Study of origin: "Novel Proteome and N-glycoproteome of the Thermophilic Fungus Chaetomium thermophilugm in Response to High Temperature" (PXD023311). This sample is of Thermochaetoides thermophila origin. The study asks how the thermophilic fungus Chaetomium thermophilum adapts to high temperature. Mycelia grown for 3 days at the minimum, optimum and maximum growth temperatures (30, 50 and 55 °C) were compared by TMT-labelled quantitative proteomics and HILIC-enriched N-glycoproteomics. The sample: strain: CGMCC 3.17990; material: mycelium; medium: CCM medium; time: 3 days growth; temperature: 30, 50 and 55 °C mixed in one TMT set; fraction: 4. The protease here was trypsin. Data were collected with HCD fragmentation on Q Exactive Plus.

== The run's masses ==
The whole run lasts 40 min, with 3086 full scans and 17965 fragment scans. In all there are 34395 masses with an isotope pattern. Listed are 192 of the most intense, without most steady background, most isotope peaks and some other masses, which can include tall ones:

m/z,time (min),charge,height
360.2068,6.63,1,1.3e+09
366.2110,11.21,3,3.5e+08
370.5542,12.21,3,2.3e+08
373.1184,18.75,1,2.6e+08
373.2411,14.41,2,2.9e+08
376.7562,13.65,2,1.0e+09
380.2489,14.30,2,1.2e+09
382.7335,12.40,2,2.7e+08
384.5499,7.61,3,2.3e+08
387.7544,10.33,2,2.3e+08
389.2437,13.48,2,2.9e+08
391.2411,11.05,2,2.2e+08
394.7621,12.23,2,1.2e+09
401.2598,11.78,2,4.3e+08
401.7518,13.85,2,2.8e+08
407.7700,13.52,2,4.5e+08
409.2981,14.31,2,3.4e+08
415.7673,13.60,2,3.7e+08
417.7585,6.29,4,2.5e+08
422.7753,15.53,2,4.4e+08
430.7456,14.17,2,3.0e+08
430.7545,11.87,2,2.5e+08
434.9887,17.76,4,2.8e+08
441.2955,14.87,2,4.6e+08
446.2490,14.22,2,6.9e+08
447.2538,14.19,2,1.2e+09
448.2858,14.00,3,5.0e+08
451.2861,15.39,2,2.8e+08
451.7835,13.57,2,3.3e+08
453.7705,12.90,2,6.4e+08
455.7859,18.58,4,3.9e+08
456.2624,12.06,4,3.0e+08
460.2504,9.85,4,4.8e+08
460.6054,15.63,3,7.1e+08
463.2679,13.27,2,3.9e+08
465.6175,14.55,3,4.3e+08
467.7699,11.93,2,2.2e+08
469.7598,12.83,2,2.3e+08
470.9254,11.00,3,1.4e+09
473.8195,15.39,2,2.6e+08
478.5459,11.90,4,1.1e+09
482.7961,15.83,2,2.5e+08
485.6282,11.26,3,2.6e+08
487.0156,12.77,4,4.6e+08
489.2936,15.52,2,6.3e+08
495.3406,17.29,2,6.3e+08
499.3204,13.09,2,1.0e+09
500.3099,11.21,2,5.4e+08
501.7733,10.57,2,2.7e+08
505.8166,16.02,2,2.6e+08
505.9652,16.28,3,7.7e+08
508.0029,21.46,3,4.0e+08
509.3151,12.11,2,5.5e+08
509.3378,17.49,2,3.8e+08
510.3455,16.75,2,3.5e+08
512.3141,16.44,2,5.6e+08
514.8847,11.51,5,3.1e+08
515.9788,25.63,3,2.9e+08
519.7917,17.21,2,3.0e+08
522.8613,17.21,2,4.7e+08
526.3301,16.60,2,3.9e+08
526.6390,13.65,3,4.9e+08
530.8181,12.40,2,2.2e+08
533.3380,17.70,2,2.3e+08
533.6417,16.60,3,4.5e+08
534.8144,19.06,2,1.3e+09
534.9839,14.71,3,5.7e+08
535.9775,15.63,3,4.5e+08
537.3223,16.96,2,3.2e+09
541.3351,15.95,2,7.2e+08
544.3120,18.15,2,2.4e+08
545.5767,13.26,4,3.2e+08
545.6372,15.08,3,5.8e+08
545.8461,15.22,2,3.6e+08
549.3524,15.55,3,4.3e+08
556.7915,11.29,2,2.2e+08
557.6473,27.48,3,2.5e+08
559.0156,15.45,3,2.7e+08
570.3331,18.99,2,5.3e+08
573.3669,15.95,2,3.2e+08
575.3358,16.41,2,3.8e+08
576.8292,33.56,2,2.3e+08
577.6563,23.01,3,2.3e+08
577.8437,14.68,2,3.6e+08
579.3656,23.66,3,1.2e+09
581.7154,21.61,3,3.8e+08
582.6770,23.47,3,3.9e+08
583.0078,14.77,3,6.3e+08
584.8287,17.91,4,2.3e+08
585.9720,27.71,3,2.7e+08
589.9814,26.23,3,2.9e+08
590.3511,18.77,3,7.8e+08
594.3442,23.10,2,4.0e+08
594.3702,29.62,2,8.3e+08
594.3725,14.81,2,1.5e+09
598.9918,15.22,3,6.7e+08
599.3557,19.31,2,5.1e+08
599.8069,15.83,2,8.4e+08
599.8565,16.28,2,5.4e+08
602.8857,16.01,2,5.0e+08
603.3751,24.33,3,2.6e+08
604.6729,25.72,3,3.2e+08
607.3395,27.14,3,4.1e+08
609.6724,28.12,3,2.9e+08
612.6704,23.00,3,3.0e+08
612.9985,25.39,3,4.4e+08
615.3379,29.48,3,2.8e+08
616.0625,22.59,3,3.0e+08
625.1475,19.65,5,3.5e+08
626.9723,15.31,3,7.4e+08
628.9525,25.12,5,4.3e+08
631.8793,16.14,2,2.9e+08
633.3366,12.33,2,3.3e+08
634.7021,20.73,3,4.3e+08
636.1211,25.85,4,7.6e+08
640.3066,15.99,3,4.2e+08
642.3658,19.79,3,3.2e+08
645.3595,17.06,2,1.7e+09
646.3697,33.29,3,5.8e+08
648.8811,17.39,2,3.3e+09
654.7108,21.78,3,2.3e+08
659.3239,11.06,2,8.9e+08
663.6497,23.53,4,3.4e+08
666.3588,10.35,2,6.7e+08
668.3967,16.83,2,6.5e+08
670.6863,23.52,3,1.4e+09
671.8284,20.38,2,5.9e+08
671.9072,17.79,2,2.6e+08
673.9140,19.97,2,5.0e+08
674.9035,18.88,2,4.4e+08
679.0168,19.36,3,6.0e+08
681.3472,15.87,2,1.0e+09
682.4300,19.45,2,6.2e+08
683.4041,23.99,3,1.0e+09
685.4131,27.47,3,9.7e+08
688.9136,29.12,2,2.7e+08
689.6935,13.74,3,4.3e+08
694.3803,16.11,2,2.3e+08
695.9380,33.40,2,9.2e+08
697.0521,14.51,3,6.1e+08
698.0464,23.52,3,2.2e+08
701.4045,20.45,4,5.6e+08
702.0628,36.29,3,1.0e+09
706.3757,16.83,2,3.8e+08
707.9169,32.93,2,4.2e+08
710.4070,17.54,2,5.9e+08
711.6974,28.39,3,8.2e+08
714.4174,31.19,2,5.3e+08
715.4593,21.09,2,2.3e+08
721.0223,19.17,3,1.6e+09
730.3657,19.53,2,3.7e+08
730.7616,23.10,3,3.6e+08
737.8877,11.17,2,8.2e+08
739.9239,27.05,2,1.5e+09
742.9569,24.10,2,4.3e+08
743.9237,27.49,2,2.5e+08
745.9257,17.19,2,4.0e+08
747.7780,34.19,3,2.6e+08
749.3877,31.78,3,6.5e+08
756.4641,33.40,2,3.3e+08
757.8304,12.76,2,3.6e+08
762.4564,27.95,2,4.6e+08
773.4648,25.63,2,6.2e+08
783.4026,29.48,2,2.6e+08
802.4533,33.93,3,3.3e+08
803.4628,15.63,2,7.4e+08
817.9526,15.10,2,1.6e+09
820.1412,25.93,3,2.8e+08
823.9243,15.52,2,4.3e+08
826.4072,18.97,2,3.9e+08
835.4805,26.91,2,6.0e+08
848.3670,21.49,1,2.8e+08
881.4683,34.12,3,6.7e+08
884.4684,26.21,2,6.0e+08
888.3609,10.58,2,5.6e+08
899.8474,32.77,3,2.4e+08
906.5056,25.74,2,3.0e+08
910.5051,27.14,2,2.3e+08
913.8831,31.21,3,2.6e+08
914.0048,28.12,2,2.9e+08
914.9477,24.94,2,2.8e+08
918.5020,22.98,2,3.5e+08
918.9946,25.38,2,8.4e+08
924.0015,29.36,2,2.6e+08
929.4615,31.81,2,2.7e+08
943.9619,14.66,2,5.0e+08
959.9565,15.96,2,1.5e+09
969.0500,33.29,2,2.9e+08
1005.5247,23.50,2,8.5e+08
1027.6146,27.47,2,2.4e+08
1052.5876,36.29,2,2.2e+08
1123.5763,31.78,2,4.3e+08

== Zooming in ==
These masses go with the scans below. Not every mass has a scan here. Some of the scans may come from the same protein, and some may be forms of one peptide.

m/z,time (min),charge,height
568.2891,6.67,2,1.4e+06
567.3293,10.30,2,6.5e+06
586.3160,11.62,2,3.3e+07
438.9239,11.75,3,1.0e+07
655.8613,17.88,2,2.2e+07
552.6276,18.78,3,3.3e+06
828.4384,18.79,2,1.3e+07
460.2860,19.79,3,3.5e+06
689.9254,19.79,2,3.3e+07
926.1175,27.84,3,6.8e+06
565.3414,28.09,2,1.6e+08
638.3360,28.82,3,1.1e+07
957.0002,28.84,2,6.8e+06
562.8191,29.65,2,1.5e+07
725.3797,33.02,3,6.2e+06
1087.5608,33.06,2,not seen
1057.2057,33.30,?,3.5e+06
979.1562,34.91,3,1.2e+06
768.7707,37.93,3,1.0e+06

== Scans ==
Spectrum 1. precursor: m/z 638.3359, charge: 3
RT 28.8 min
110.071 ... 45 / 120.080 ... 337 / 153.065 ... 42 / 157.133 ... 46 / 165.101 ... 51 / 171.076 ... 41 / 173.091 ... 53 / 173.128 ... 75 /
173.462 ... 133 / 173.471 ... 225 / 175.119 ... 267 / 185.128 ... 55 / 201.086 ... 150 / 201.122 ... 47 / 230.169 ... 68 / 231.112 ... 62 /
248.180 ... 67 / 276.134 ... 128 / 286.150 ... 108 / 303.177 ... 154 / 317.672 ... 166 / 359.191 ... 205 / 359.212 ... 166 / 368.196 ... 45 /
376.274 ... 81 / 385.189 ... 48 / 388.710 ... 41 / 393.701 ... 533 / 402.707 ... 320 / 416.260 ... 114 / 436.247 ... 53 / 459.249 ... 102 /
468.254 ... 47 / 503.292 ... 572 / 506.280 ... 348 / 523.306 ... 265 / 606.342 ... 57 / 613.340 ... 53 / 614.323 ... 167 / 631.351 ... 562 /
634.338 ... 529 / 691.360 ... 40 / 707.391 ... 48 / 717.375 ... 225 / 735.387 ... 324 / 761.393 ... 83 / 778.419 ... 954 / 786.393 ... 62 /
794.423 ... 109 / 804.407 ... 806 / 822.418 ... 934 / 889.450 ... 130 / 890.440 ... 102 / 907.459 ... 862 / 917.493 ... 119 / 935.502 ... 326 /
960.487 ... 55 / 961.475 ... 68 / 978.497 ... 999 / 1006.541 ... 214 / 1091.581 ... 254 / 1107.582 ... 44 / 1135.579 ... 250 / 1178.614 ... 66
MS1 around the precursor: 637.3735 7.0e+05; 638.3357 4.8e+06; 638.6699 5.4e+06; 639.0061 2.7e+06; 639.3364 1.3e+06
Annotation: 175.119 (y(1) +R), 303.177 (y(2) +Q), 416.260 (y(3) +L), 503.292 (y(4) +S), 631.351 (y(5) +Q), 778.419 (y(6) +F), 907.459 (y(7) +E), 978.497 (y(8) +A), 1091.581 (y(9) +L), 1178.614 (y(10) +S), 359.212 (b(1) +(+229.16)-E), 506.280 (b(2) +F), 634.338 (b(3) +Q), 735.387 (b(4) +T), 822.418 (b(5) +S), 935.502 (b(6) +L), 1006.541 (b(7) +A), 1135.579 (b(8) +E), 286.150 (y(2)-NH3), 613.340 (y(5)-H2O), 614.323 (y(5)-NH3), 761.393 (y(6)-NH3), 889.450 (y(7)-H2O), 890.440 (y(7)-NH3), 960.487 (y(8)-H2O), 961.475 (y(8)-NH3), 717.375 (b(4)-H2O), 804.407 (b(5)-H2O), 917.493 (b(6)-H2O), 606.342 (a(3)), 707.391 (a(4)), 794.423 (a(5)), 1107.582 (a(8)), 157.133 (internal LA-CO), 173.091 (internal AE-CO), 173.128 (internal SL-CO), 185.128 (internal LA), 201.086 (internal AE), 201.122 (internal SL), 276.134 (internal FQ), 120.080 (F immonium), 230.169 (whole tag)
Peptide: (+229.16)-EFQTSLAEFQSLQR
Posterior probability: 0.99
Alternative assignments: none in contention
Source protein: SNAP receptor-like protein (CTHT_0015850, G0S236, Chaetomium thermophilum)

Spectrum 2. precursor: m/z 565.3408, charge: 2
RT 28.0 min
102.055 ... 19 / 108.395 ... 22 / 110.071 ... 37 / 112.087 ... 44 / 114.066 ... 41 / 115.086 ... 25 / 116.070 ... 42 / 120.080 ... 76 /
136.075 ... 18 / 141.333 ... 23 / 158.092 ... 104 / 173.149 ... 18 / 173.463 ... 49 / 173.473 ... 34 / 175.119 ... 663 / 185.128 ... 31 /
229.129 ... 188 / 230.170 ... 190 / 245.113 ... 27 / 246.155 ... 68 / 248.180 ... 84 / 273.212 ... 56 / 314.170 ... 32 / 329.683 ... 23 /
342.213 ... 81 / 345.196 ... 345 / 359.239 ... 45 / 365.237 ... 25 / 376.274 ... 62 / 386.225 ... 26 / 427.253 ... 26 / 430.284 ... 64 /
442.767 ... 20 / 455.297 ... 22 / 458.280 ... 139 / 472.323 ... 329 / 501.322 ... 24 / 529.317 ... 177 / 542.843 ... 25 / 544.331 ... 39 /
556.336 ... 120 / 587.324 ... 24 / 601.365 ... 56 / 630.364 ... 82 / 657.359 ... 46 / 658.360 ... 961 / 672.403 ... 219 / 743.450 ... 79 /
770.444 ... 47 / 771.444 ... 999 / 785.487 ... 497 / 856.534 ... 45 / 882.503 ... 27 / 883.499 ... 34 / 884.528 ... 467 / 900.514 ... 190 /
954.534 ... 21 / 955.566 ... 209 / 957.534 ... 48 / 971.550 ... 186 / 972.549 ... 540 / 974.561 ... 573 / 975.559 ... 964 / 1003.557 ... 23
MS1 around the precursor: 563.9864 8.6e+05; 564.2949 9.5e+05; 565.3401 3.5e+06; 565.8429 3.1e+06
Annotation: 175.119 (y(1) +R), 246.155 (y(2) +A), 359.239 (y(3) +L), 472.323 (y(4) +L), 601.365 (y(5) +E), 672.403 (y(6) +A), 785.487 (y(7) +I), 345.196 (b(1) +(+229.16)-D), 458.280 (b(2) +I), 529.317 (b(3) +A), 658.360 (b(4) +E), 771.444 (b(5) +L), 884.528 (b(6) +L), 955.566 (b(7) +A), 158.092 (y(1)-NH3), 229.129 (y(2)-NH3), 342.213 (y(3)-NH3), 455.297 (y(4)-NH3), 430.284 (a(2)), 501.322 (a(3)), 630.364 (a(4)), 743.450 (a(5)), 856.534 (a(6)), 556.336 (parent-H2O 2+), 185.128 (internal IA), 314.170 (internal IAE), 427.253 (internal IAEL), 102.055 (E immonium), 112.087 (R-NH3 immonium), 230.170 (whole tag)
Peptide: (+229.16)-DIAELLAR
Posterior probability: 0.99
Alternative assignments: none in contention
Source protein: arginine--tRNA ligase (CTHT_0039930, G0S8Q1, Chaetomium thermophilum)

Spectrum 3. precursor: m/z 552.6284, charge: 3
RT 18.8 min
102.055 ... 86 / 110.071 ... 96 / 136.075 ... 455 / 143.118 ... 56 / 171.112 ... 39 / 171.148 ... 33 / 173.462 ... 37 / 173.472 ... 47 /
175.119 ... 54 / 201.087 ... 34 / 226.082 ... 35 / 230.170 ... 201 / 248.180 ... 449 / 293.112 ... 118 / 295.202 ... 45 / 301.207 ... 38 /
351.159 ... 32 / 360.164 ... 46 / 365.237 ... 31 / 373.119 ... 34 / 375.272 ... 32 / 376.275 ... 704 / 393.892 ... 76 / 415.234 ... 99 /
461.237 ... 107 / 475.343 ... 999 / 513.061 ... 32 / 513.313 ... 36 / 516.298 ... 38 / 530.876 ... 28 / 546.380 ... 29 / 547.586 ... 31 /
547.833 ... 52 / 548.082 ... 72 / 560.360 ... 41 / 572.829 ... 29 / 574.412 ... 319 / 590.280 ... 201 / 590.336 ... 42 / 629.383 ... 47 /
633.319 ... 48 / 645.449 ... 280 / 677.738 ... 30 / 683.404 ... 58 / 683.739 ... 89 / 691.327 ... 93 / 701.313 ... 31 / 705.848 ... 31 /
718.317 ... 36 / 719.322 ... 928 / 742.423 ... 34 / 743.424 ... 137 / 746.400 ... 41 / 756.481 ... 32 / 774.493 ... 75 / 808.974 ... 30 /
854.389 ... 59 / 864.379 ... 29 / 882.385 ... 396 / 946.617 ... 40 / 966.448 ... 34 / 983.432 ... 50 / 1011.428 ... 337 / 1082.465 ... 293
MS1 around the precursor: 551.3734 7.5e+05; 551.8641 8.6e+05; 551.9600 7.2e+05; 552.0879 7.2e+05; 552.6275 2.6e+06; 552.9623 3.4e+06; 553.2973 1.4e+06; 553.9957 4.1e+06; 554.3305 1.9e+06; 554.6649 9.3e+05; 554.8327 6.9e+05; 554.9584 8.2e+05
Annotation: 376.275 (y(1) +K(+229.16)), 475.343 (y(2) +V), 574.412 (y(3) +V), 645.449 (y(4) +A), 774.493 (y(5) +E), 301.207 (b(1) +(+229.16)-A), 461.237 (b(2) +C(+57.02)), 590.280 (b(3) +E), 719.322 (b(4) +E), 882.385 (b(5) +Y), 1011.428 (b(6) +E), 1082.465 (b(7) +A), 756.481 (y(5)-H2O), 701.313 (b(4)-H2O), 864.379 (b(5)-H2O), 691.327 (a(4)), 854.389 (a(5)), 983.432 (a(6)), 143.118 (internal AV-CO), 171.112 (internal AV), 201.087 (internal EA), 293.112 (internal EY), 102.055 (E immonium), 136.075 (Y immonium), 230.170 (whole tag)
Peptide: (+229.16)-AC(+57.02)EEYEAVVK(+229.16)
Posterior probability: 0.99
Alternative assignments: none in contention
Source protein: Putative hmp1 protein (CTHT_0051240, G0SDC0, Chaetomium thermophilum)

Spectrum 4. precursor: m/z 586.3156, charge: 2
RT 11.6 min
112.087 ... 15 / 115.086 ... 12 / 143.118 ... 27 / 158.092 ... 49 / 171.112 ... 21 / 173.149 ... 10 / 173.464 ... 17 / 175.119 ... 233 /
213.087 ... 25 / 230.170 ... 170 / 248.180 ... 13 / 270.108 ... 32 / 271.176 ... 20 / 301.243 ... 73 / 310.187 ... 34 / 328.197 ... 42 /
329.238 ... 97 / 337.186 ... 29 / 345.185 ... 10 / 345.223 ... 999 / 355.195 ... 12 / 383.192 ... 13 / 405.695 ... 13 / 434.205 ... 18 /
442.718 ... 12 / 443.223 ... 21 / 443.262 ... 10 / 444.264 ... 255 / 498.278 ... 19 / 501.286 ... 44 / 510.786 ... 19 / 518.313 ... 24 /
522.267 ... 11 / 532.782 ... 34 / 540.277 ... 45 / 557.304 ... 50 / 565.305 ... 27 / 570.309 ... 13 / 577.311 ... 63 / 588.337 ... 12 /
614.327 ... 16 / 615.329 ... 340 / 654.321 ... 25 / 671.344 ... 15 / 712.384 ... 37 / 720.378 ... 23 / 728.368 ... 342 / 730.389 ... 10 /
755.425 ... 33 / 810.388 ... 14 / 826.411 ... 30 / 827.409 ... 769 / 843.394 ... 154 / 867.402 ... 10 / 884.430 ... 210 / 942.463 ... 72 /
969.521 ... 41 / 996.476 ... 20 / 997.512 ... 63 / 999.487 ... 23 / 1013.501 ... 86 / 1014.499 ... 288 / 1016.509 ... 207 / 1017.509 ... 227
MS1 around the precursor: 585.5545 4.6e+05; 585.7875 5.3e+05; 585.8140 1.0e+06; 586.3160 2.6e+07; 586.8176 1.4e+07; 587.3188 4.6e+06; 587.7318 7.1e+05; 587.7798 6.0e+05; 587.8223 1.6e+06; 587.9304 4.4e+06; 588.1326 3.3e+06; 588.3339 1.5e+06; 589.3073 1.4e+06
Annotation: 175.119 (y(1) +R), 345.223 (y(3) +GI), 557.304 (y(5) +PD), 671.344 (y(6) +N), 728.368 (y(7) +G), 843.394 (y(8) +D), 329.238 (b(1) +(+229.16)-V), 444.264 (b(2) +D), 501.286 (b(3) +G), 615.329 (b(4) +N), 712.384 (b(5) +P), 827.409 (b(6) +D), 884.430 (b(7) +G), 997.512 (b(8) +I), 158.092 (y(1)-NH3), 271.176 (y(2)-NH3), 328.197 (y(3)-NH3), 443.223 (y(4)-NH3), 540.277 (y(5)-NH3), 654.321 (y(6)-NH3), 810.388 (b(6)-NH3), 867.402 (b(7)-NH3), 301.243 (a(1)), 969.521 (a(8)), 577.311 (parent-H2O 2+), 143.118 (internal GI-CO), 171.112 (internal GI), 213.087 (internal PD), 270.108 (internal PDG), 383.192 (internal PDGI), 112.087 (R-NH3 immonium), 230.170 (whole tag)
Peptide: (+229.16)-VDGNPDGIR
Posterior probability: 0.99
Alternative assignments: none in contention
Source protein: Putative hmp1 protein (CTHT_0051240, G0SDC0, Chaetomium thermophilum)

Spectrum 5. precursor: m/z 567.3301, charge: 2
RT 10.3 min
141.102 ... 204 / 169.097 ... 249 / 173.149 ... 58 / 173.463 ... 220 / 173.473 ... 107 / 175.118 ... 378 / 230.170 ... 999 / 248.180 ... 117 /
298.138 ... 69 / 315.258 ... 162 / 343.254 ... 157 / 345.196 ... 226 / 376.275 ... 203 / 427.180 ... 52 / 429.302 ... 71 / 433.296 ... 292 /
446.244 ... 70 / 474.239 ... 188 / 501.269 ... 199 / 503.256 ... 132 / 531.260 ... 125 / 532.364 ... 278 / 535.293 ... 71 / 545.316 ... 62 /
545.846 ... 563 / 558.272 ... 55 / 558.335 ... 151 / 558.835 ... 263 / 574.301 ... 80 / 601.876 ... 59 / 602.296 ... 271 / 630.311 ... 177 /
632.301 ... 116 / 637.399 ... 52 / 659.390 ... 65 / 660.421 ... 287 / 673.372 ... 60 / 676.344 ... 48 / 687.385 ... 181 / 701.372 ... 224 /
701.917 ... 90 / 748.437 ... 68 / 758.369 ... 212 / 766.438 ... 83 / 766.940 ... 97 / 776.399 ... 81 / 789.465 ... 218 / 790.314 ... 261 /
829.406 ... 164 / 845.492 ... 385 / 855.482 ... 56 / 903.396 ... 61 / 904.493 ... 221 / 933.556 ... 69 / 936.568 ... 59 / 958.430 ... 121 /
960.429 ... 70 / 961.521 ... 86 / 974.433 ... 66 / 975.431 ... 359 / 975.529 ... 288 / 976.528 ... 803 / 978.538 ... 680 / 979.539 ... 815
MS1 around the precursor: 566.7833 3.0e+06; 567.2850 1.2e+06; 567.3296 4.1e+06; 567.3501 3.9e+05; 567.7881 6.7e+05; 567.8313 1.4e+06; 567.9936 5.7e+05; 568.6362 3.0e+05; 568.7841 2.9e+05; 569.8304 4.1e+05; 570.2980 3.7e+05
Annotation: 376.275 (y(1) +K(+229.16)), 433.296 (y(2) +G), 532.364 (y(3) +V), 660.421 (y(5) +GA), 789.465 (y(6) +E), 345.196 (b(1) +(+229.16)-D), 474.239 (b(2) +E), 531.260 (b(3) +G), 602.296 (b(4) +A), 446.244 (a(2)), 574.301 (a(4)), 230.170 (whole tag)
Peptide: (+229.16)-DEGAVGK(+229.16)
Posterior probability: 0.99
Alternative assignments: none in contention
Source protein: Phosphoribosylformylglycinamidine synthase (CTHT_0031290, G0S4K1, Chaetomium thermophilum)

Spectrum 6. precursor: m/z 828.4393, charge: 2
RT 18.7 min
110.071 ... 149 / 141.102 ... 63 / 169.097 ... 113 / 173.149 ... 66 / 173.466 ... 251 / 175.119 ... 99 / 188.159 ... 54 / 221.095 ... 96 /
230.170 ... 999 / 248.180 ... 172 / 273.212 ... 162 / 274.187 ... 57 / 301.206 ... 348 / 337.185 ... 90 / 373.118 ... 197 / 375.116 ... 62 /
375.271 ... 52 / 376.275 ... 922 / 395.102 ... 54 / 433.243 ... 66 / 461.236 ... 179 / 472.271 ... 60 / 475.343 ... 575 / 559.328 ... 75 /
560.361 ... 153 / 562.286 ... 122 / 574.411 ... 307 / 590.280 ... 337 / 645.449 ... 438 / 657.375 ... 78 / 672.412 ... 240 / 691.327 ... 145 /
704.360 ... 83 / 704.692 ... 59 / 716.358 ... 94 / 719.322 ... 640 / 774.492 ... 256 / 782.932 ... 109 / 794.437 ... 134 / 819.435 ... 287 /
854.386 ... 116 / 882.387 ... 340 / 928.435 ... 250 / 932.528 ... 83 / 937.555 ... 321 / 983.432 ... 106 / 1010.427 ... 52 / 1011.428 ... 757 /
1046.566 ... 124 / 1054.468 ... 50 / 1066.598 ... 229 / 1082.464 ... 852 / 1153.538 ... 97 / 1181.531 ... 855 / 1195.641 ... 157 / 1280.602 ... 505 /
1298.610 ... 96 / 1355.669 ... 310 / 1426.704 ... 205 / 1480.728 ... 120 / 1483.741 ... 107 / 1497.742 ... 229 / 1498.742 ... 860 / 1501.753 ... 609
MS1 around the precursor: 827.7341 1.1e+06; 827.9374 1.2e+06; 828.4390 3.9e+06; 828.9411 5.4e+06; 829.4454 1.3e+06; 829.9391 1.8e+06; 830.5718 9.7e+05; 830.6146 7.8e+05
The same neutral mass as scan 3, at another charge and at about the same time. Shared peaks include scan 3's b(5), b(6), b(7), y(1), y(2), y(3), y(4) and y(5).
Annotation: 376.275 (y(1) +K(+229.16)), 475.343 (y(2) +V), 574.411 (y(3) +V), 645.449 (y(4) +A), 774.492 (y(5) +E), 937.555 (y(6) +Y), 1066.598 (y(7) +E), 1195.641 (y(8) +E), 1355.669 (y(9) +C(+57.02)), 301.206 (b(1) +(+229.16)-A), 461.236 (b(2) +C(+57.02)), 590.280 (b(3) +E), 719.322 (b(4) +E), 882.387 (b(5) +Y), 1011.428 (b(6) +E), 1082.464 (b(7) +A), 1181.531 (b(8) +V), 1280.602 (b(9) +V), 273.212 (a(1)), 433.243 (a(2)), 562.286 (a(3)), 691.327 (a(4)), 854.386 (a(5)), 983.432 (a(6)), 1054.468 (a(7)), 1153.538 (a(8)), 819.435 (parent-H2O 2+), 230.170 (whole tag)
Peptide: (+229.16)-AC(+57.02)EEYEAVVK(+229.16)
Posterior probability: 0.99
Alternative assignments: none in contention
Source protein: Putative hmp1 protein (CTHT_0051240, G0SDC0, Chaetomium thermophilum)

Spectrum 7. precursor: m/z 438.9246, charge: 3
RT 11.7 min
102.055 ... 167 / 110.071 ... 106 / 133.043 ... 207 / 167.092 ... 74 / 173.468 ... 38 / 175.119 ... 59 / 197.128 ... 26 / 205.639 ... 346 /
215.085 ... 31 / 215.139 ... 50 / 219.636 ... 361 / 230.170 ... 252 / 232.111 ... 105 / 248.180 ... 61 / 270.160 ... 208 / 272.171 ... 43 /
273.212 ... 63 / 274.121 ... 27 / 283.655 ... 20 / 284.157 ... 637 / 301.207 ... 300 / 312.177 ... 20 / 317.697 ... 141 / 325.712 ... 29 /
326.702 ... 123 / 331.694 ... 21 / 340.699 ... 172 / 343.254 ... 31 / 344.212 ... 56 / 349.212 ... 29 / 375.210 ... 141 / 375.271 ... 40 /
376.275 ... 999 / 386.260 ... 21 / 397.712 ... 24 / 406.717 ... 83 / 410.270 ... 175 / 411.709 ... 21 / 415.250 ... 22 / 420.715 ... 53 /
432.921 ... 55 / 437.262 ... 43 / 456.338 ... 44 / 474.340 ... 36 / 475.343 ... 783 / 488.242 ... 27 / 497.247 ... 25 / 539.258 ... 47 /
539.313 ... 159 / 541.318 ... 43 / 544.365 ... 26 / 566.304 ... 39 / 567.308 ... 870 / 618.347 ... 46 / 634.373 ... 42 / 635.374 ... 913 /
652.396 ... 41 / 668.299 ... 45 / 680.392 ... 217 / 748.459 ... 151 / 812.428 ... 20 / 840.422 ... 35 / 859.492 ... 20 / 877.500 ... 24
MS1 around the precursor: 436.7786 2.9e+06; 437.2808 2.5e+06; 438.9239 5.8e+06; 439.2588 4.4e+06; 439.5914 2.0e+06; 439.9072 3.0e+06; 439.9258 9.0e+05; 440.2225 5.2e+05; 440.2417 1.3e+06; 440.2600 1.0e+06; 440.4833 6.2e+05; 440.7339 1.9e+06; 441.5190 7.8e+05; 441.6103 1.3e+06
Annotation: 376.275 (y(1) +K(+229.16)), 475.343 (y(2) +V), 635.374 (y(3) +C(+57.02)), 748.459 (y(4) +L), 877.500 (y(5) +E), 301.207 (b(1) +(+229.16)-A), 219.636 (b(2) 2+ +H), 567.308 (b(3) +E), 284.157 (b(3) 2+), 680.392 (b(4) +L), 340.699 (b(4) 2+), 840.422 (b(5) +C(+57.02)), 420.715 (b(5) 2+), 618.347 (y(3)-NH3), 859.492 (y(5)-H2O), 331.694 (b(4)-H2O 2+), 411.709 (b(5)-H2O 2+), 273.212 (a(1)), 410.270 (a(2)), 539.313 (a(3)), 652.396 (a(4)), 812.428 (a(5)), 432.921 (parent-H2O 3+), 274.121 (internal LC(+57.02)), 102.055 (E immonium), 110.071 (H immonium), 133.043 (C(cam) immonium), 230.170 (whole tag)
Peptide: (+229.16)-AHELC(+57.02)VK(+229.16)
Posterior probability: 0.99
Alternative assignments: none in contention
Source protein: E3 ubiquitin-protein ligase CHIP (CTHT_0036200, G0S7A9, Chaetomium thermophilum)

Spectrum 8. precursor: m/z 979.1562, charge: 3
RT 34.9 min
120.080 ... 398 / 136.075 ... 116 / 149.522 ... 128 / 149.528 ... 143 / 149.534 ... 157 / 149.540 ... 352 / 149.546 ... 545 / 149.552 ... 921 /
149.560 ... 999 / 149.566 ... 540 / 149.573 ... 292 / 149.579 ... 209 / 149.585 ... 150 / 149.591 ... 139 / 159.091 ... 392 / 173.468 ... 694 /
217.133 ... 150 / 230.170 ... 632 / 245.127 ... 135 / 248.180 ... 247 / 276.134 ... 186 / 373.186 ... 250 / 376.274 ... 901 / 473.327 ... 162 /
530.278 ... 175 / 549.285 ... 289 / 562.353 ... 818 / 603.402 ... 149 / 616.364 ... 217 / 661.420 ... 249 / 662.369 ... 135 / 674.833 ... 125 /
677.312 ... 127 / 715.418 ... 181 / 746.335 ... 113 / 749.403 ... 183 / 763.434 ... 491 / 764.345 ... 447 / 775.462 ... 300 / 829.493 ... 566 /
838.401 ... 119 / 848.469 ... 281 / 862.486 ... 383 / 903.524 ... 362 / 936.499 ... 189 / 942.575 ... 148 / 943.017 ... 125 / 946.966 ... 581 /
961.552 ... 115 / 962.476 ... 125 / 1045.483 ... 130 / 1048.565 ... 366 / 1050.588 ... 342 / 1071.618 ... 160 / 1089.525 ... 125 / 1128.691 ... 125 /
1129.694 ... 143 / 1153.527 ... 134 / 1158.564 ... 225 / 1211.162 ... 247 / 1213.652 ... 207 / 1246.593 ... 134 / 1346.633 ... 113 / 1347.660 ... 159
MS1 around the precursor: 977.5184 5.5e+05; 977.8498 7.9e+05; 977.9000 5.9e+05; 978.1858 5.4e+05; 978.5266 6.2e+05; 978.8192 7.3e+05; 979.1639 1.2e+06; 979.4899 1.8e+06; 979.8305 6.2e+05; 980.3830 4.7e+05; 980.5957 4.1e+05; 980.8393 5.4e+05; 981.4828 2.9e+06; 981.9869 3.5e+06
Annotation: 376.274 (y(1) +K(+229.16)), 562.353 (y(2) +W), 661.420 (y(3) +V), 775.462 (y(4) +N), 903.524 (y(5) +Q), 1050.588 (y(6) +F), 1213.652 (y(7) +Y), 530.278 (b(3) +(+229.16)-GQN(+0.98)), 677.312 (b(4) +M(+15.99)), 764.345 (b(5) +S), 1045.483 (b(8) +PPS), 1158.564 (b(9) +L), 1346.633 (b(11) +ST), 746.335 (b(5)-H2O), 120.080 (F immonium), 136.075 (Y immonium), 159.091 (W immonium), 230.170 (whole tag)
Peptide: (+229.16)-GQN(+0.98)M(+15.99)SPPSLSTFQTYFQNVWK(+229.16)
Posterior probability: 0.80
Alternative assignments: (+229.16)-GQ(+0.98)NM(+15.99)SPPSLSTFQTYFQNVWK(+229.16) [0.20]
The peaks do not settle the modification site.
Source protein: ATP synthase-like protein (CTHT_0058350, G0SCT4, Chaetomium thermophilum)

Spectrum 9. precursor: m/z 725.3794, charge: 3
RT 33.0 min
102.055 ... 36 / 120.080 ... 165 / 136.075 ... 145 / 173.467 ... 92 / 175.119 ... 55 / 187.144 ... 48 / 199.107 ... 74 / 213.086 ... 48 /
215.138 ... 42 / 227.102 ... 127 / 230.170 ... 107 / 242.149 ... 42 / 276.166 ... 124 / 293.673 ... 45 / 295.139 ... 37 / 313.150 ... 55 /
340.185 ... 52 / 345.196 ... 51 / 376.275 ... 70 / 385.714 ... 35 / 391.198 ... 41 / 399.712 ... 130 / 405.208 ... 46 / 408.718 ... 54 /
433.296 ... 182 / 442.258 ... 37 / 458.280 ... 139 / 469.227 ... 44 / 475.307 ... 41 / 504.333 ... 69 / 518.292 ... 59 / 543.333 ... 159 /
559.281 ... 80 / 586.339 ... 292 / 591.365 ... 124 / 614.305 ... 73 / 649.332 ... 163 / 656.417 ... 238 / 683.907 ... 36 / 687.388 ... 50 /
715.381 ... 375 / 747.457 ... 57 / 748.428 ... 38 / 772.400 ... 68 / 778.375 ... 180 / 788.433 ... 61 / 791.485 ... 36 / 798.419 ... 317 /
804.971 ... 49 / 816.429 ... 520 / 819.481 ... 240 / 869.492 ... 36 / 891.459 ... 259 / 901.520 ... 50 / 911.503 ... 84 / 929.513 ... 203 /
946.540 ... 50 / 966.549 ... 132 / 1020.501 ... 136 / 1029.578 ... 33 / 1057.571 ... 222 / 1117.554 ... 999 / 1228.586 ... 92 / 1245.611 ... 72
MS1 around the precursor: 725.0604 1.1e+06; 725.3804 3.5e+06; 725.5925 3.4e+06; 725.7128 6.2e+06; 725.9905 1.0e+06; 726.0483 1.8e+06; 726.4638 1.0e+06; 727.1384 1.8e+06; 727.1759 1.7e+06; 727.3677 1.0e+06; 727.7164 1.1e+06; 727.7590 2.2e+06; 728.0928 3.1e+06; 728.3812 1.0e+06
Annotation: 175.119 (y(1) +R), 276.166 (y(2) +T), 405.208 (y(3) +E), 518.292 (y(4) +I), 649.332 (y(5) +M), 778.375 (y(6) +E), 891.459 (y(7) +L), 1020.501 (y(8) +E), 1117.554 (y(9) +P), 559.281 (y(9) 2+), 1245.611 (y(10) +Q), 345.196 (b(1) +(+229.16)-D), 458.280 (b(2) +L), 586.339 (b(3) +Q), 715.381 (b(4) +E), 816.429 (b(5) +T), 929.513 (b(6) +L), 1057.571 (b(7) +Q), 1228.586 (y(10)-NH3), 614.305 (y(10)-H2O 2+), 798.419 (b(5)-H2O), 911.503 (b(6)-H2O), 687.388 (a(4)), 788.433 (a(5)), 901.520 (a(6)), 1029.578 (a(7)), 187.144 (internal TL-CO), 199.107 (internal PE-CO), 215.138 (internal TL), 227.102 (internal PE), 242.149 (internal LQ), 340.185 (internal PEL), 469.227 (internal PELE), 102.055 (E immonium), 230.170 (whole tag)
Peptide: (+229.16)-DLQETLQPELEMIETR
Posterior probability: 0.99
Alternative assignments: none in contention
Source protein: Putative hmp1 protein (CTHT_0051240, G0SDC0, Chaetomium thermophilum)
Likely co-fragmented peptide: (+229.16)-AIEIYFPSQYVDQTELEK(+229.16)FDGVSAGK(+229.16), charge 5, m/z 725.19; its peaks: 376.275 (y(1)), 433.296 (y(2)), 504.333 (y(3)), 543.333 (b(3)), 591.365 (y(4)), 656.417 (b(4)), 747.457 (y(6)), 819.481 (b(5)), 966.549 (b(6))

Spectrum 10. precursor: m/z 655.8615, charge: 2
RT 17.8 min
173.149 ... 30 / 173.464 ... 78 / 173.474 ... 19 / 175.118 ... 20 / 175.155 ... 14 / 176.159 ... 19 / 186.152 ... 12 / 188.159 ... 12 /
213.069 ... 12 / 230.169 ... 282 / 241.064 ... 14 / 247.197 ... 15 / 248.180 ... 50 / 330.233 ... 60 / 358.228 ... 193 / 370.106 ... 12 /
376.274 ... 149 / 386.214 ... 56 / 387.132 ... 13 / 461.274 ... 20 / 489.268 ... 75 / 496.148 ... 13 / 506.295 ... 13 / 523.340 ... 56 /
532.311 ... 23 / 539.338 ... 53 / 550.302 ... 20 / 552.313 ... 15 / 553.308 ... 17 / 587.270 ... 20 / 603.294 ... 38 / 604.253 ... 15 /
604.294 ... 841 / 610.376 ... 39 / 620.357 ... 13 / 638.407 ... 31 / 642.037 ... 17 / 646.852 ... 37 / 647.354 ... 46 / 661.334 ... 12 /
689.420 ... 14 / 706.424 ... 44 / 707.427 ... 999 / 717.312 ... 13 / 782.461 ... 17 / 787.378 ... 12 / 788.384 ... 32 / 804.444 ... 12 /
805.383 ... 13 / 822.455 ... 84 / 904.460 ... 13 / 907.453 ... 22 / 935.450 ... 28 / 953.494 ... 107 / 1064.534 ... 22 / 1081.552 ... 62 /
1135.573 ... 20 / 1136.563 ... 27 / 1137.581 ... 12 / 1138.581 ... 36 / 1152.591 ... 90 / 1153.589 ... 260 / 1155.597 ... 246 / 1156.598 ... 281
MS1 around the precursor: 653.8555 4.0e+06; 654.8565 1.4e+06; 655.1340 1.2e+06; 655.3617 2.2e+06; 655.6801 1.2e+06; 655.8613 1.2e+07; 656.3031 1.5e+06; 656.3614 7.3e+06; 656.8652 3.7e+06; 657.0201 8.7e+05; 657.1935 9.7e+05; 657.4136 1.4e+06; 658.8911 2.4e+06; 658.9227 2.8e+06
Annotation: 376.274 (y(1) +K(+229.16)), 523.340 (y(2) +F), 610.376 (y(3) +S), 707.427 (y(4) +P), 822.455 (y(5) +D), 953.494 (y(6) +M), 358.228 (b(1) +(+229.16)-Q), 489.268 (b(2) +M), 604.294 (b(3) +D), 788.384 (b(5) +PS), 935.450 (b(6) +F), 689.420 (y(4)-H2O), 804.444 (y(5)-H2O), 587.270 (b(3)-NH3), 330.233 (a(1)), 461.274 (a(2)), 907.453 (a(6)), 646.852 (parent-H2O 2+), 647.354 (parent-NH3 2+), 230.169 (whole tag)
Peptide: (+229.16)-QMDPSFK(+229.16)
Posterior probability: 0.99
Alternative assignments: none in contention
Source protein: Mitochondrial import inner membrane translocase subunit TIM44 (CTHT_0056450, G0SC98, Chaetomium thermophilum)

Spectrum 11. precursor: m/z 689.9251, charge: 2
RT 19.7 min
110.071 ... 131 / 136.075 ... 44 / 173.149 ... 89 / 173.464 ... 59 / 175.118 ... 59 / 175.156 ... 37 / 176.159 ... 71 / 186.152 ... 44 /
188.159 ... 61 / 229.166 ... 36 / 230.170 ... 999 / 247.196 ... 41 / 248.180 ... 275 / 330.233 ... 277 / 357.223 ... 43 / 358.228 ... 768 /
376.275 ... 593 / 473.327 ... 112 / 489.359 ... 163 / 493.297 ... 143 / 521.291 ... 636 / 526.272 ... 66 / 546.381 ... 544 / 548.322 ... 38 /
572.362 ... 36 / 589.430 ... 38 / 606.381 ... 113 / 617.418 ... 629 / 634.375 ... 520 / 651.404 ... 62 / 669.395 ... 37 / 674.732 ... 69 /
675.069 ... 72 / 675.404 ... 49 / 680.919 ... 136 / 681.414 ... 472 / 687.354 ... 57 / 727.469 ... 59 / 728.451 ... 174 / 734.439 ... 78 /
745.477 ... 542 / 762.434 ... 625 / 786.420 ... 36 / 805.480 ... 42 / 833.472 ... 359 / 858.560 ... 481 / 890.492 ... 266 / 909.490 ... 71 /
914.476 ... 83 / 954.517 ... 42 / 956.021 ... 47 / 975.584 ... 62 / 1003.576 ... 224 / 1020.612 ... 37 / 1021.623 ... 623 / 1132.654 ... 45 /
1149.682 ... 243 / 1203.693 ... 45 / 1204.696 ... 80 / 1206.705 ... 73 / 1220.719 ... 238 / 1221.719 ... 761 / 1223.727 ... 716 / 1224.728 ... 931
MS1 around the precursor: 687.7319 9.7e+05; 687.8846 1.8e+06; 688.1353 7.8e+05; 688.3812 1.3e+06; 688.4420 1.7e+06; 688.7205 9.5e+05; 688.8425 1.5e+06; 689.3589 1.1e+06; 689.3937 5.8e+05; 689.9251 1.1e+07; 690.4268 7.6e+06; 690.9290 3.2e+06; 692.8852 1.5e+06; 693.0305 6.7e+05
Annotation: 376.275 (y(1) +K(+229.16)), 489.359 (y(2) +L), 546.381 (y(3) +G), 617.418 (y(4) +A), 745.477 (y(5) +Q), 858.560 (y(6) +L), 1021.623 (y(7) +Y), 358.228 (b(1) +(+229.16)-Q), 521.291 (b(2) +Y), 634.375 (b(3) +L), 762.434 (b(4) +Q), 833.472 (b(5) +A), 890.492 (b(6) +G), 1003.576 (b(7) +L), 728.451 (y(5)-NH3), 330.233 (a(1)), 493.297 (a(2)), 606.381 (a(3)), 734.439 (a(4)), 805.480 (a(5)), 975.584 (a(7)), 680.919 (parent-H2O 2+), 681.414 (parent-NH3 2+), 136.075 (Y immonium), 230.170 (whole tag)
Peptide: (+229.16)-QYLQAGLK(+229.16)
Posterior probability: 0.99
Alternative assignments: none in contention
Source protein: Mitochondrial import inner membrane translocase subunit TIM44 (CTHT_0056450, G0SC98, Chaetomium thermophilum)

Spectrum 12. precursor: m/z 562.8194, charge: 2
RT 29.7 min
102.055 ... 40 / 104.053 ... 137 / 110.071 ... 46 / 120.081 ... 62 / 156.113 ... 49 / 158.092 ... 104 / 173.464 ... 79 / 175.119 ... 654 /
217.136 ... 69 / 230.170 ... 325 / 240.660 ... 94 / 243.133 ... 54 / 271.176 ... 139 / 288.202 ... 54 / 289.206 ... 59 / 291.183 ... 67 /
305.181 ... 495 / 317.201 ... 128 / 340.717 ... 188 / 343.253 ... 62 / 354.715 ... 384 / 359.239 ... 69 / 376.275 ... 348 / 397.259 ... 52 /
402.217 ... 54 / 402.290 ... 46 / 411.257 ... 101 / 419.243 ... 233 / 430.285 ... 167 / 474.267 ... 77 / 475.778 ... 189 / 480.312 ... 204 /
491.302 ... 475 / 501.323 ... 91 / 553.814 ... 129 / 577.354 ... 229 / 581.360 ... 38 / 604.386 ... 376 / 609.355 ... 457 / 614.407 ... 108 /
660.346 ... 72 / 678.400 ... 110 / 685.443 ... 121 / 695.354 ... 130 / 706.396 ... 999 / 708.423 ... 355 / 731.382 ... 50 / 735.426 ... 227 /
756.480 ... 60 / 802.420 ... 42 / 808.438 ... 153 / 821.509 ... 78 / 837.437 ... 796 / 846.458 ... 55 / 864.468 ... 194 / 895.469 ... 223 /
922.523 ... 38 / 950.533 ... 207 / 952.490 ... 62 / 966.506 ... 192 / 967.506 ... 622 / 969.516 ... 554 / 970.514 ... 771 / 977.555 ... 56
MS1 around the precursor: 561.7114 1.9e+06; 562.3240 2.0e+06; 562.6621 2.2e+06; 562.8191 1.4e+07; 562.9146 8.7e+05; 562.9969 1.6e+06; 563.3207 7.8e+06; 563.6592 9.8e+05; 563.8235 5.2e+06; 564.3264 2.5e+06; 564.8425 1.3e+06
Annotation: 175.119 (y(1) +R), 288.202 (y(2) +I), 419.243 (y(3) +M), 695.354 (y(5) +FE), 808.438 (y(6) +L), 317.201 (b(1) +(+229.16)-S), 430.285 (b(2) +L), 577.354 (b(3) +F), 706.396 (b(4) +E), 837.437 (b(5) +M), 158.092 (y(1)-NH3), 271.176 (y(2)-NH3), 402.217 (y(3)-NH3), 289.206 (a(1)), 402.290 (a(2)), 678.400 (a(4)), 553.814 (parent-H2O 2+), 102.055 (E immonium), 104.053 (M immonium), 120.081 (F immonium), 230.170 (whole tag)
Peptide: (+229.16)-SLFEMIR
Posterior probability: 0.99
Alternative assignments: none in contention
Source protein: Phosphoribosylformylglycinamidine synthase (CTHT_0031290, G0S4K1, Chaetomium thermophilum)
Likely co-fragmented peptide: (+229.16)-IHEVIEMLDK(+229.16), charge 3, m/z 562.33; its peaks: 376.275 (y(1)), 480.312 (b(2)), 491.302 (y(2)), 604.386 (y(3)), 609.355 (b(3)), 708.423 (b(4)), 735.426 (y(4)), 821.509 (b(5)), 864.468 (y(5)), 977.555 (y(6))

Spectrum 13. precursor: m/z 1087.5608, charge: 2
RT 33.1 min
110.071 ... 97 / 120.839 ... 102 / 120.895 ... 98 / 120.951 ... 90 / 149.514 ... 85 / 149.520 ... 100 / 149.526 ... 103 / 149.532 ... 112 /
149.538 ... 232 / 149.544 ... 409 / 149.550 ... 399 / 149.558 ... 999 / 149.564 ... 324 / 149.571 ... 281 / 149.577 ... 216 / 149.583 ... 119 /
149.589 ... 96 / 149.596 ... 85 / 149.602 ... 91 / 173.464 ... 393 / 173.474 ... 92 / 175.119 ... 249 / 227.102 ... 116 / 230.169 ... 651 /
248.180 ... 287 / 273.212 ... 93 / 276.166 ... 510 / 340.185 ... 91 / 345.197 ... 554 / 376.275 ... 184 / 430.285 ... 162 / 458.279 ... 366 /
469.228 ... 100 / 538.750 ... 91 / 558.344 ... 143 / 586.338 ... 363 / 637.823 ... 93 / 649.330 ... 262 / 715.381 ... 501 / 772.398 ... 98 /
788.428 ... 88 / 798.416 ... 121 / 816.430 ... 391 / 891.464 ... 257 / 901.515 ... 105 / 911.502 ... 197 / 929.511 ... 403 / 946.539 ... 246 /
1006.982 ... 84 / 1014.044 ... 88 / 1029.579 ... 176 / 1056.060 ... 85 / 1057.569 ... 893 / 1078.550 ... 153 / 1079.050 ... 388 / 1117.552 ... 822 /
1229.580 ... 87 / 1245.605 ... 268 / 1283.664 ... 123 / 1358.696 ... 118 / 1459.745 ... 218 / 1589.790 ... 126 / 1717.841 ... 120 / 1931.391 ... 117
Same neutral mass as scan 9, in a different charge state and at about the same time. Shared peaks include that scan's b(6), b(7), y(1), y(2), y(5), y(7), y(9) and y(10).
Annotation: 175.119 (y(1) +R), 276.166 (y(2) +T), 649.330 (y(5) +MIE), 891.464 (y(7) +LE), 1117.552 (y(9) +PE), 1245.605 (y(10) +Q), 1358.696 (y(11) +L), 1459.745 (y(12) +T), 345.197 (b(1) +(+229.16)-D), 458.279 (b(2) +L), 586.338 (b(3) +Q), 715.381 (b(4) +E), 816.430 (b(5) +T), 929.511 (b(6) +L), 1057.569 (b(7) +Q), 1283.664 (b(9) +PE), 798.416 (b(5)-H2O), 911.502 (b(6)-H2O), 430.285 (a(2)), 558.344 (a(3)), 788.428 (a(5)), 901.515 (a(6)), 1029.579 (a(7)), 1078.550 (parent-H2O 2+), 1079.050 (parent-NH3 2+), 227.102 (internal PE), 340.185 (internal PEL), 469.228 (internal PELE), 230.169 (whole tag)
Peptide: (+229.16)-DLQETLQPELEMIETR
Posterior probability: 0.99
Alternative assignments: none in contention
Source protein: Putative hmp1 protein (CTHT_0051240, G0SDC0, Chaetomium thermophilum)

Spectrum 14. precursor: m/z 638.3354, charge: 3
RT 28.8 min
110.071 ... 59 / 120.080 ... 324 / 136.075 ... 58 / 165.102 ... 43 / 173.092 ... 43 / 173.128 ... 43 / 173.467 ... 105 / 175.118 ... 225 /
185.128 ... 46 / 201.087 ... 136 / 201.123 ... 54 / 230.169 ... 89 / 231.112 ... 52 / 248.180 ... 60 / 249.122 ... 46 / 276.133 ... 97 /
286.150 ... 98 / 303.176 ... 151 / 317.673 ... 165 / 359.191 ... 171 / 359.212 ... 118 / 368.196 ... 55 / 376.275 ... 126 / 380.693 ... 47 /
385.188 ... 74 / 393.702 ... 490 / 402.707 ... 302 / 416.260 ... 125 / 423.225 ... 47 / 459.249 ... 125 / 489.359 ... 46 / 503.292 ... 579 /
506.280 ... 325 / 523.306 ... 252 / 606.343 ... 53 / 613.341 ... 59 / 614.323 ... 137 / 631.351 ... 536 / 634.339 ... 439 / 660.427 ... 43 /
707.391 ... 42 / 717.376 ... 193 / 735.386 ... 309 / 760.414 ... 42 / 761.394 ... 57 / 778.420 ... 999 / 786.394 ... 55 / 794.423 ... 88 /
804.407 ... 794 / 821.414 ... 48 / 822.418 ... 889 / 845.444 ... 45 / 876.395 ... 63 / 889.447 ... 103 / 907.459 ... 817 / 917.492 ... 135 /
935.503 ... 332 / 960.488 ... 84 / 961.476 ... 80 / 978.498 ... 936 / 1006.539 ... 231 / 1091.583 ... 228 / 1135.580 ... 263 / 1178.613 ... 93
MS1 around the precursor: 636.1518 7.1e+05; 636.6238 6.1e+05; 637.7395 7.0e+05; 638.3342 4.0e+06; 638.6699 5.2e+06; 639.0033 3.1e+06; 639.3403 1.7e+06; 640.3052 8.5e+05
Same precursor as scan 1 and at about the same time. The peaks in common include scan 1's y(3), y(4), y(5), y(6), y(7), y(8), y(9) and y(10).
Annotation: 175.118 (y(1) +R), 303.176 (y(2) +Q), 416.260 (y(3) +L), 503.292 (y(4) +S), 631.351 (y(5) +Q), 778.420 (y(6) +F), 907.459 (y(7) +E), 978.498 (y(8) +A), 1091.583 (y(9) +L), 1178.613 (y(10) +S), 359.212 (b(1) +(+229.16)-E), 506.280 (b(2) +F), 634.339 (b(3) +Q), 735.386 (b(4) +T), 822.418 (b(5) +S), 935.503 (b(6) +L), 1006.539 (b(7) +A), 1135.580 (b(8) +E), 286.150 (y(2)-NH3), 613.341 (y(5)-H2O), 614.323 (y(5)-NH3), 760.414 (y(6)-H2O), 761.394 (y(6)-NH3), 889.447 (y(7)-H2O), 960.488 (y(8)-H2O), 961.476 (y(8)-NH3), 717.376 (b(4)-H2O), 804.407 (b(5)-H2O), 917.492 (b(6)-H2O), 606.343 (a(3)), 707.391 (a(4)), 794.423 (a(5)), 173.092 (internal AE-CO), 173.128 (internal SL-CO), 185.128 (internal LA), 201.087 (internal AE), 201.123 (internal SL), 276.133 (internal FQ), 120.080 (F immonium), 230.169 (whole tag)
Peptide: (+229.16)-EFQTSLAEFQSLQR
Posterior probability: 0.99
Alternative assignments: none in contention
Source protein: SNAP receptor-like protein (CTHT_0015850, G0S236, Chaetomium thermophilum)

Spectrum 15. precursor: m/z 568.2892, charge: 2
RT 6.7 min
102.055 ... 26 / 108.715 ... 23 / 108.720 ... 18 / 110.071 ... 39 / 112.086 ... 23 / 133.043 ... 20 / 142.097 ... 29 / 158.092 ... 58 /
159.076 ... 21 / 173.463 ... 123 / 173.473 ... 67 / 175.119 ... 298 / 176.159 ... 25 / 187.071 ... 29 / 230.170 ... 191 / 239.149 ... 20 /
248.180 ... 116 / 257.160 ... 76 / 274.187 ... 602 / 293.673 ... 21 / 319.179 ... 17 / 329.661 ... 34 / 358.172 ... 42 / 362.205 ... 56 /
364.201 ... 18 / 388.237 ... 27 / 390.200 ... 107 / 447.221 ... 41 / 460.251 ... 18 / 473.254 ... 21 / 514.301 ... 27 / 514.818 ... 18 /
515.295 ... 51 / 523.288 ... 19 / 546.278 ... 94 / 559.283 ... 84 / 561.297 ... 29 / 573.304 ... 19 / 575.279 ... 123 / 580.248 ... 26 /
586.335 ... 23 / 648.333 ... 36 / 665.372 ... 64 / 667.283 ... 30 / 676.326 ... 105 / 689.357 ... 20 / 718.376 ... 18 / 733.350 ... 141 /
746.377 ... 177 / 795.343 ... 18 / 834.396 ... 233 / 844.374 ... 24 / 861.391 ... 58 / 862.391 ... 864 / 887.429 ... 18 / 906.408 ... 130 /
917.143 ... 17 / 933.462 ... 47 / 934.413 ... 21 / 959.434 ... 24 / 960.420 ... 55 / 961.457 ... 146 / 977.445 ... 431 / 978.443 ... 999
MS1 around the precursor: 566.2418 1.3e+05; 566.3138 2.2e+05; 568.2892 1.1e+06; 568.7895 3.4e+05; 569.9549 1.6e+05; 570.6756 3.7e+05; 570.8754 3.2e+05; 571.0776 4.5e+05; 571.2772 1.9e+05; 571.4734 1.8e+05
Annotation: 175.119 (y(1) +R), 274.187 (y(2) +V), 460.251 (y(4) +GE), 561.297 (y(5) +T), 689.357 (y(6) +Q), 746.377 (y(7) +G), 390.200 (b(1) +(+229.16)-C(+57.02)), 447.221 (b(2) +G), 575.279 (b(3) +Q), 676.326 (b(4) +T), 733.350 (b(5) +G), 862.391 (b(6) +E), 961.457 (b(7) +V), 158.092 (y(1)-NH3), 257.160 (y(2)-NH3), 844.374 (b(6)-H2O), 362.205 (a(1)), 648.333 (a(4)), 834.396 (a(6)), 933.462 (a(7)), 559.283 (parent-H2O 2+), 159.076 (internal TG), 187.071 (internal GE), 102.055 (E immonium), 112.086 (R-NH3 immonium), 133.043 (C(cam) immonium), 230.170 (whole tag)
Peptide: (+229.16)-C(+57.02)GQTGEVR
Posterior probability: 0.99
Alternative assignments: none in contention
Source protein: VOC domain-containing protein (CTHT_0041600, G0SAA7, Chaetomium thermophilum)

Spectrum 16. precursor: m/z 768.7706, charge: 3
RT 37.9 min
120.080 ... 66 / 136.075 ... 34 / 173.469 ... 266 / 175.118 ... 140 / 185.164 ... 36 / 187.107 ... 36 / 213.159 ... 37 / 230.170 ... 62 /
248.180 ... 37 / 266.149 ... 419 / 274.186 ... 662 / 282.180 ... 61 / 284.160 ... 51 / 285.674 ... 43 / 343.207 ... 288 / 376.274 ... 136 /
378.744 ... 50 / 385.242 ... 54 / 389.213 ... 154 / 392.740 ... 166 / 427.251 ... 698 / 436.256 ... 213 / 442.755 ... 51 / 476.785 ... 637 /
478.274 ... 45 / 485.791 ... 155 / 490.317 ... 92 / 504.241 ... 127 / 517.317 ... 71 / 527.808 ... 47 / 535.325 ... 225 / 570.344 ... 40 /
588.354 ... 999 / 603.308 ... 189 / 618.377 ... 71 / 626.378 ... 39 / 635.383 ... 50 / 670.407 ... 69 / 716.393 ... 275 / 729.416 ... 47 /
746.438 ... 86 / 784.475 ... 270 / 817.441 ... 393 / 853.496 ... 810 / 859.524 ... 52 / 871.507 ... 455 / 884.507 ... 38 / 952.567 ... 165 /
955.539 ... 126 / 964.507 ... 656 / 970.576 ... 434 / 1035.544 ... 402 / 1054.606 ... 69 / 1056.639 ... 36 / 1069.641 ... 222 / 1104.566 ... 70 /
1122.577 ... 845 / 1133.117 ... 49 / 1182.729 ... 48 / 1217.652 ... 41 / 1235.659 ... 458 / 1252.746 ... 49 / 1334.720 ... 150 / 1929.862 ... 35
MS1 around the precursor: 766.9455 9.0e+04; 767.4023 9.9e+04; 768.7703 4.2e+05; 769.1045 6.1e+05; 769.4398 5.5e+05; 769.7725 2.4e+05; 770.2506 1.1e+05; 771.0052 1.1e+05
Annotation: 175.118 (y(1) +R), 274.186 (y(2) +V), 389.213 (y(3) +D), 504.241 (y(4) +D), 603.308 (y(5) +V), 716.393 (y(6) +L), 817.441 (y(7) +T), 964.507 (y(8) +F), 1035.544 (y(9) +A), 1122.577 (y(10) +S), 1235.659 (y(11) +I), 1334.720 (y(12) +V), 517.317 (b(3) +(+229.16)-SVT), 588.354 (b(4) +A), 784.475 (b(6) +PV), 871.507 (b(7) +S), 970.576 (b(8) +V), 1069.641 (b(9) +V), 1182.729 (b(10) +I), 1104.566 (y(10)-H2O), 1217.652 (y(11)-H2O), 570.344 (b(4)-H2O), 853.496 (b(7)-H2O), 952.567 (b(8)-H2O), 185.164 (internal VI-CO), 187.107 (internal VS), 213.159 (internal VI), 266.149 (internal PVS-H2O), 284.160 (internal PVS), 385.242 (internal VSVV), 120.080 (F immonium), 230.170 (whole tag)
Peptide: (+229.16)-SVTAPVSVVISAFTLVDDVR
Posterior probability: 0.99
Alternative assignments: none in contention
Source protein: Phosphoribosylformylglycinamidine synthase (CTHT_0031290, G0S4K1, Chaetomium thermophilum)

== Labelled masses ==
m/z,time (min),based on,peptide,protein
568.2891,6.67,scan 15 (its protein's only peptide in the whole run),(+229.16)-C(+57.02)GQTGEVR,VOC domain-containing protein (G0SAA7) (rests on one peptide)
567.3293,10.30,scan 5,(+229.16)-DEGAVGK(+229.16),Phosphoribosylformylglycinamidine synthase (G0S4K1)
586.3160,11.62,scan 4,(+229.16)-VDGNPDGIR,Putative hmp1 protein (G0SDC0)
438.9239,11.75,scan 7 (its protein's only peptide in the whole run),(+229.16)-AHELC(+57.02)VK(+229.16),E3 ubiquitin-protein ligase CHIP (G0S7A9) (rests on one peptide)
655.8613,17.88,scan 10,(+229.16)-QMDPSFK(+229.16),Mitochondrial import inner membrane translocase subunit TIM44 (G0SC98)
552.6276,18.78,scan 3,(+229.16)-AC(+57.02)EEYEAVVK(+229.16),Putative hmp1 protein (G0SDC0)
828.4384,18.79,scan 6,(+229.16)-AC(+57.02)EEYEAVVK(+229.16),Putative hmp1 protein (G0SDC0)
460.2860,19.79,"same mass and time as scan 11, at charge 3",(+229.16)-QYLQAGLK(+229.16),Mitochondrial import inner membrane translocase subunit TIM44 (G0SC98)
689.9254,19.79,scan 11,(+229.16)-QYLQAGLK(+229.16),Mitochondrial import inner membrane translocase subunit TIM44 (G0SC98)
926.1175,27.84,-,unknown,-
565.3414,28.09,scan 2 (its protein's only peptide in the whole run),(+229.16)-DIAELLAR,arginine--tRNA ligase (G0S8Q1) (rests on one peptide)
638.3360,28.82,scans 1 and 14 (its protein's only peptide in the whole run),(+229.16)-EFQTSLAEFQSLQR,SNAP receptor-like protein (G0S236) (rests on one peptide)
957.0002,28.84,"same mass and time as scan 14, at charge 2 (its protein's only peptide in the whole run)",(+229.16)-EFQTSLAEFQSLQR,SNAP receptor-like protein (G0S236) (rests on one peptide)
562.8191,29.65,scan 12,(+229.16)-SLFEMIR,Phosphoribosylformylglycinamidine synthase (G0S4K1)
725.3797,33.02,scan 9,(+229.16)-DLQETLQPELEMIETR,Putative hmp1 protein (G0SDC0)
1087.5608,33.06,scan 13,(+229.16)-DLQETLQPELEMIETR,Putative hmp1 protein (G0SDC0)
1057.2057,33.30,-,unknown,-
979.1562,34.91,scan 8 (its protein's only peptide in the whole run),(+229.16)-GQN(+0.98)M(+15.99)SPPSLSTFQTYFQNVWK(+229.16) (site uncertain),ATP synthase-like protein (G0SCT4) (rests on one peptide)
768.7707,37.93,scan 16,(+229.16)-SVTAPVSVVISAFTLVDDVR,Phosphoribosylformylglycinamidine synthase (G0S4K1)

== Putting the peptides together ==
- Scans 3, 4, 6, 9 and 13: 3 peptides of Putative hmp1 protein (CTHT_0051240, G0SDC0, Chaetomium thermophilum). These scans cover residues 93-127 of its 644 residues.
- Scans 5, 12 and 16: 3 peptides of Phosphoribosylformylglycinamidine synthase (CTHT_0031290, G0S4K1, Chaetomium thermophilum). These scans cover residues 242-248, 324-330 and 830-849 of its 1355 residues.
- Scans 10 and 11: 2 peptides of Mitochondrial import inner membrane translocase subunit TIM44 (CTHT_0056450, G0SC98, Chaetomium thermophilum). These scans cover residues 371-377 and 423-430 of its 522 residues.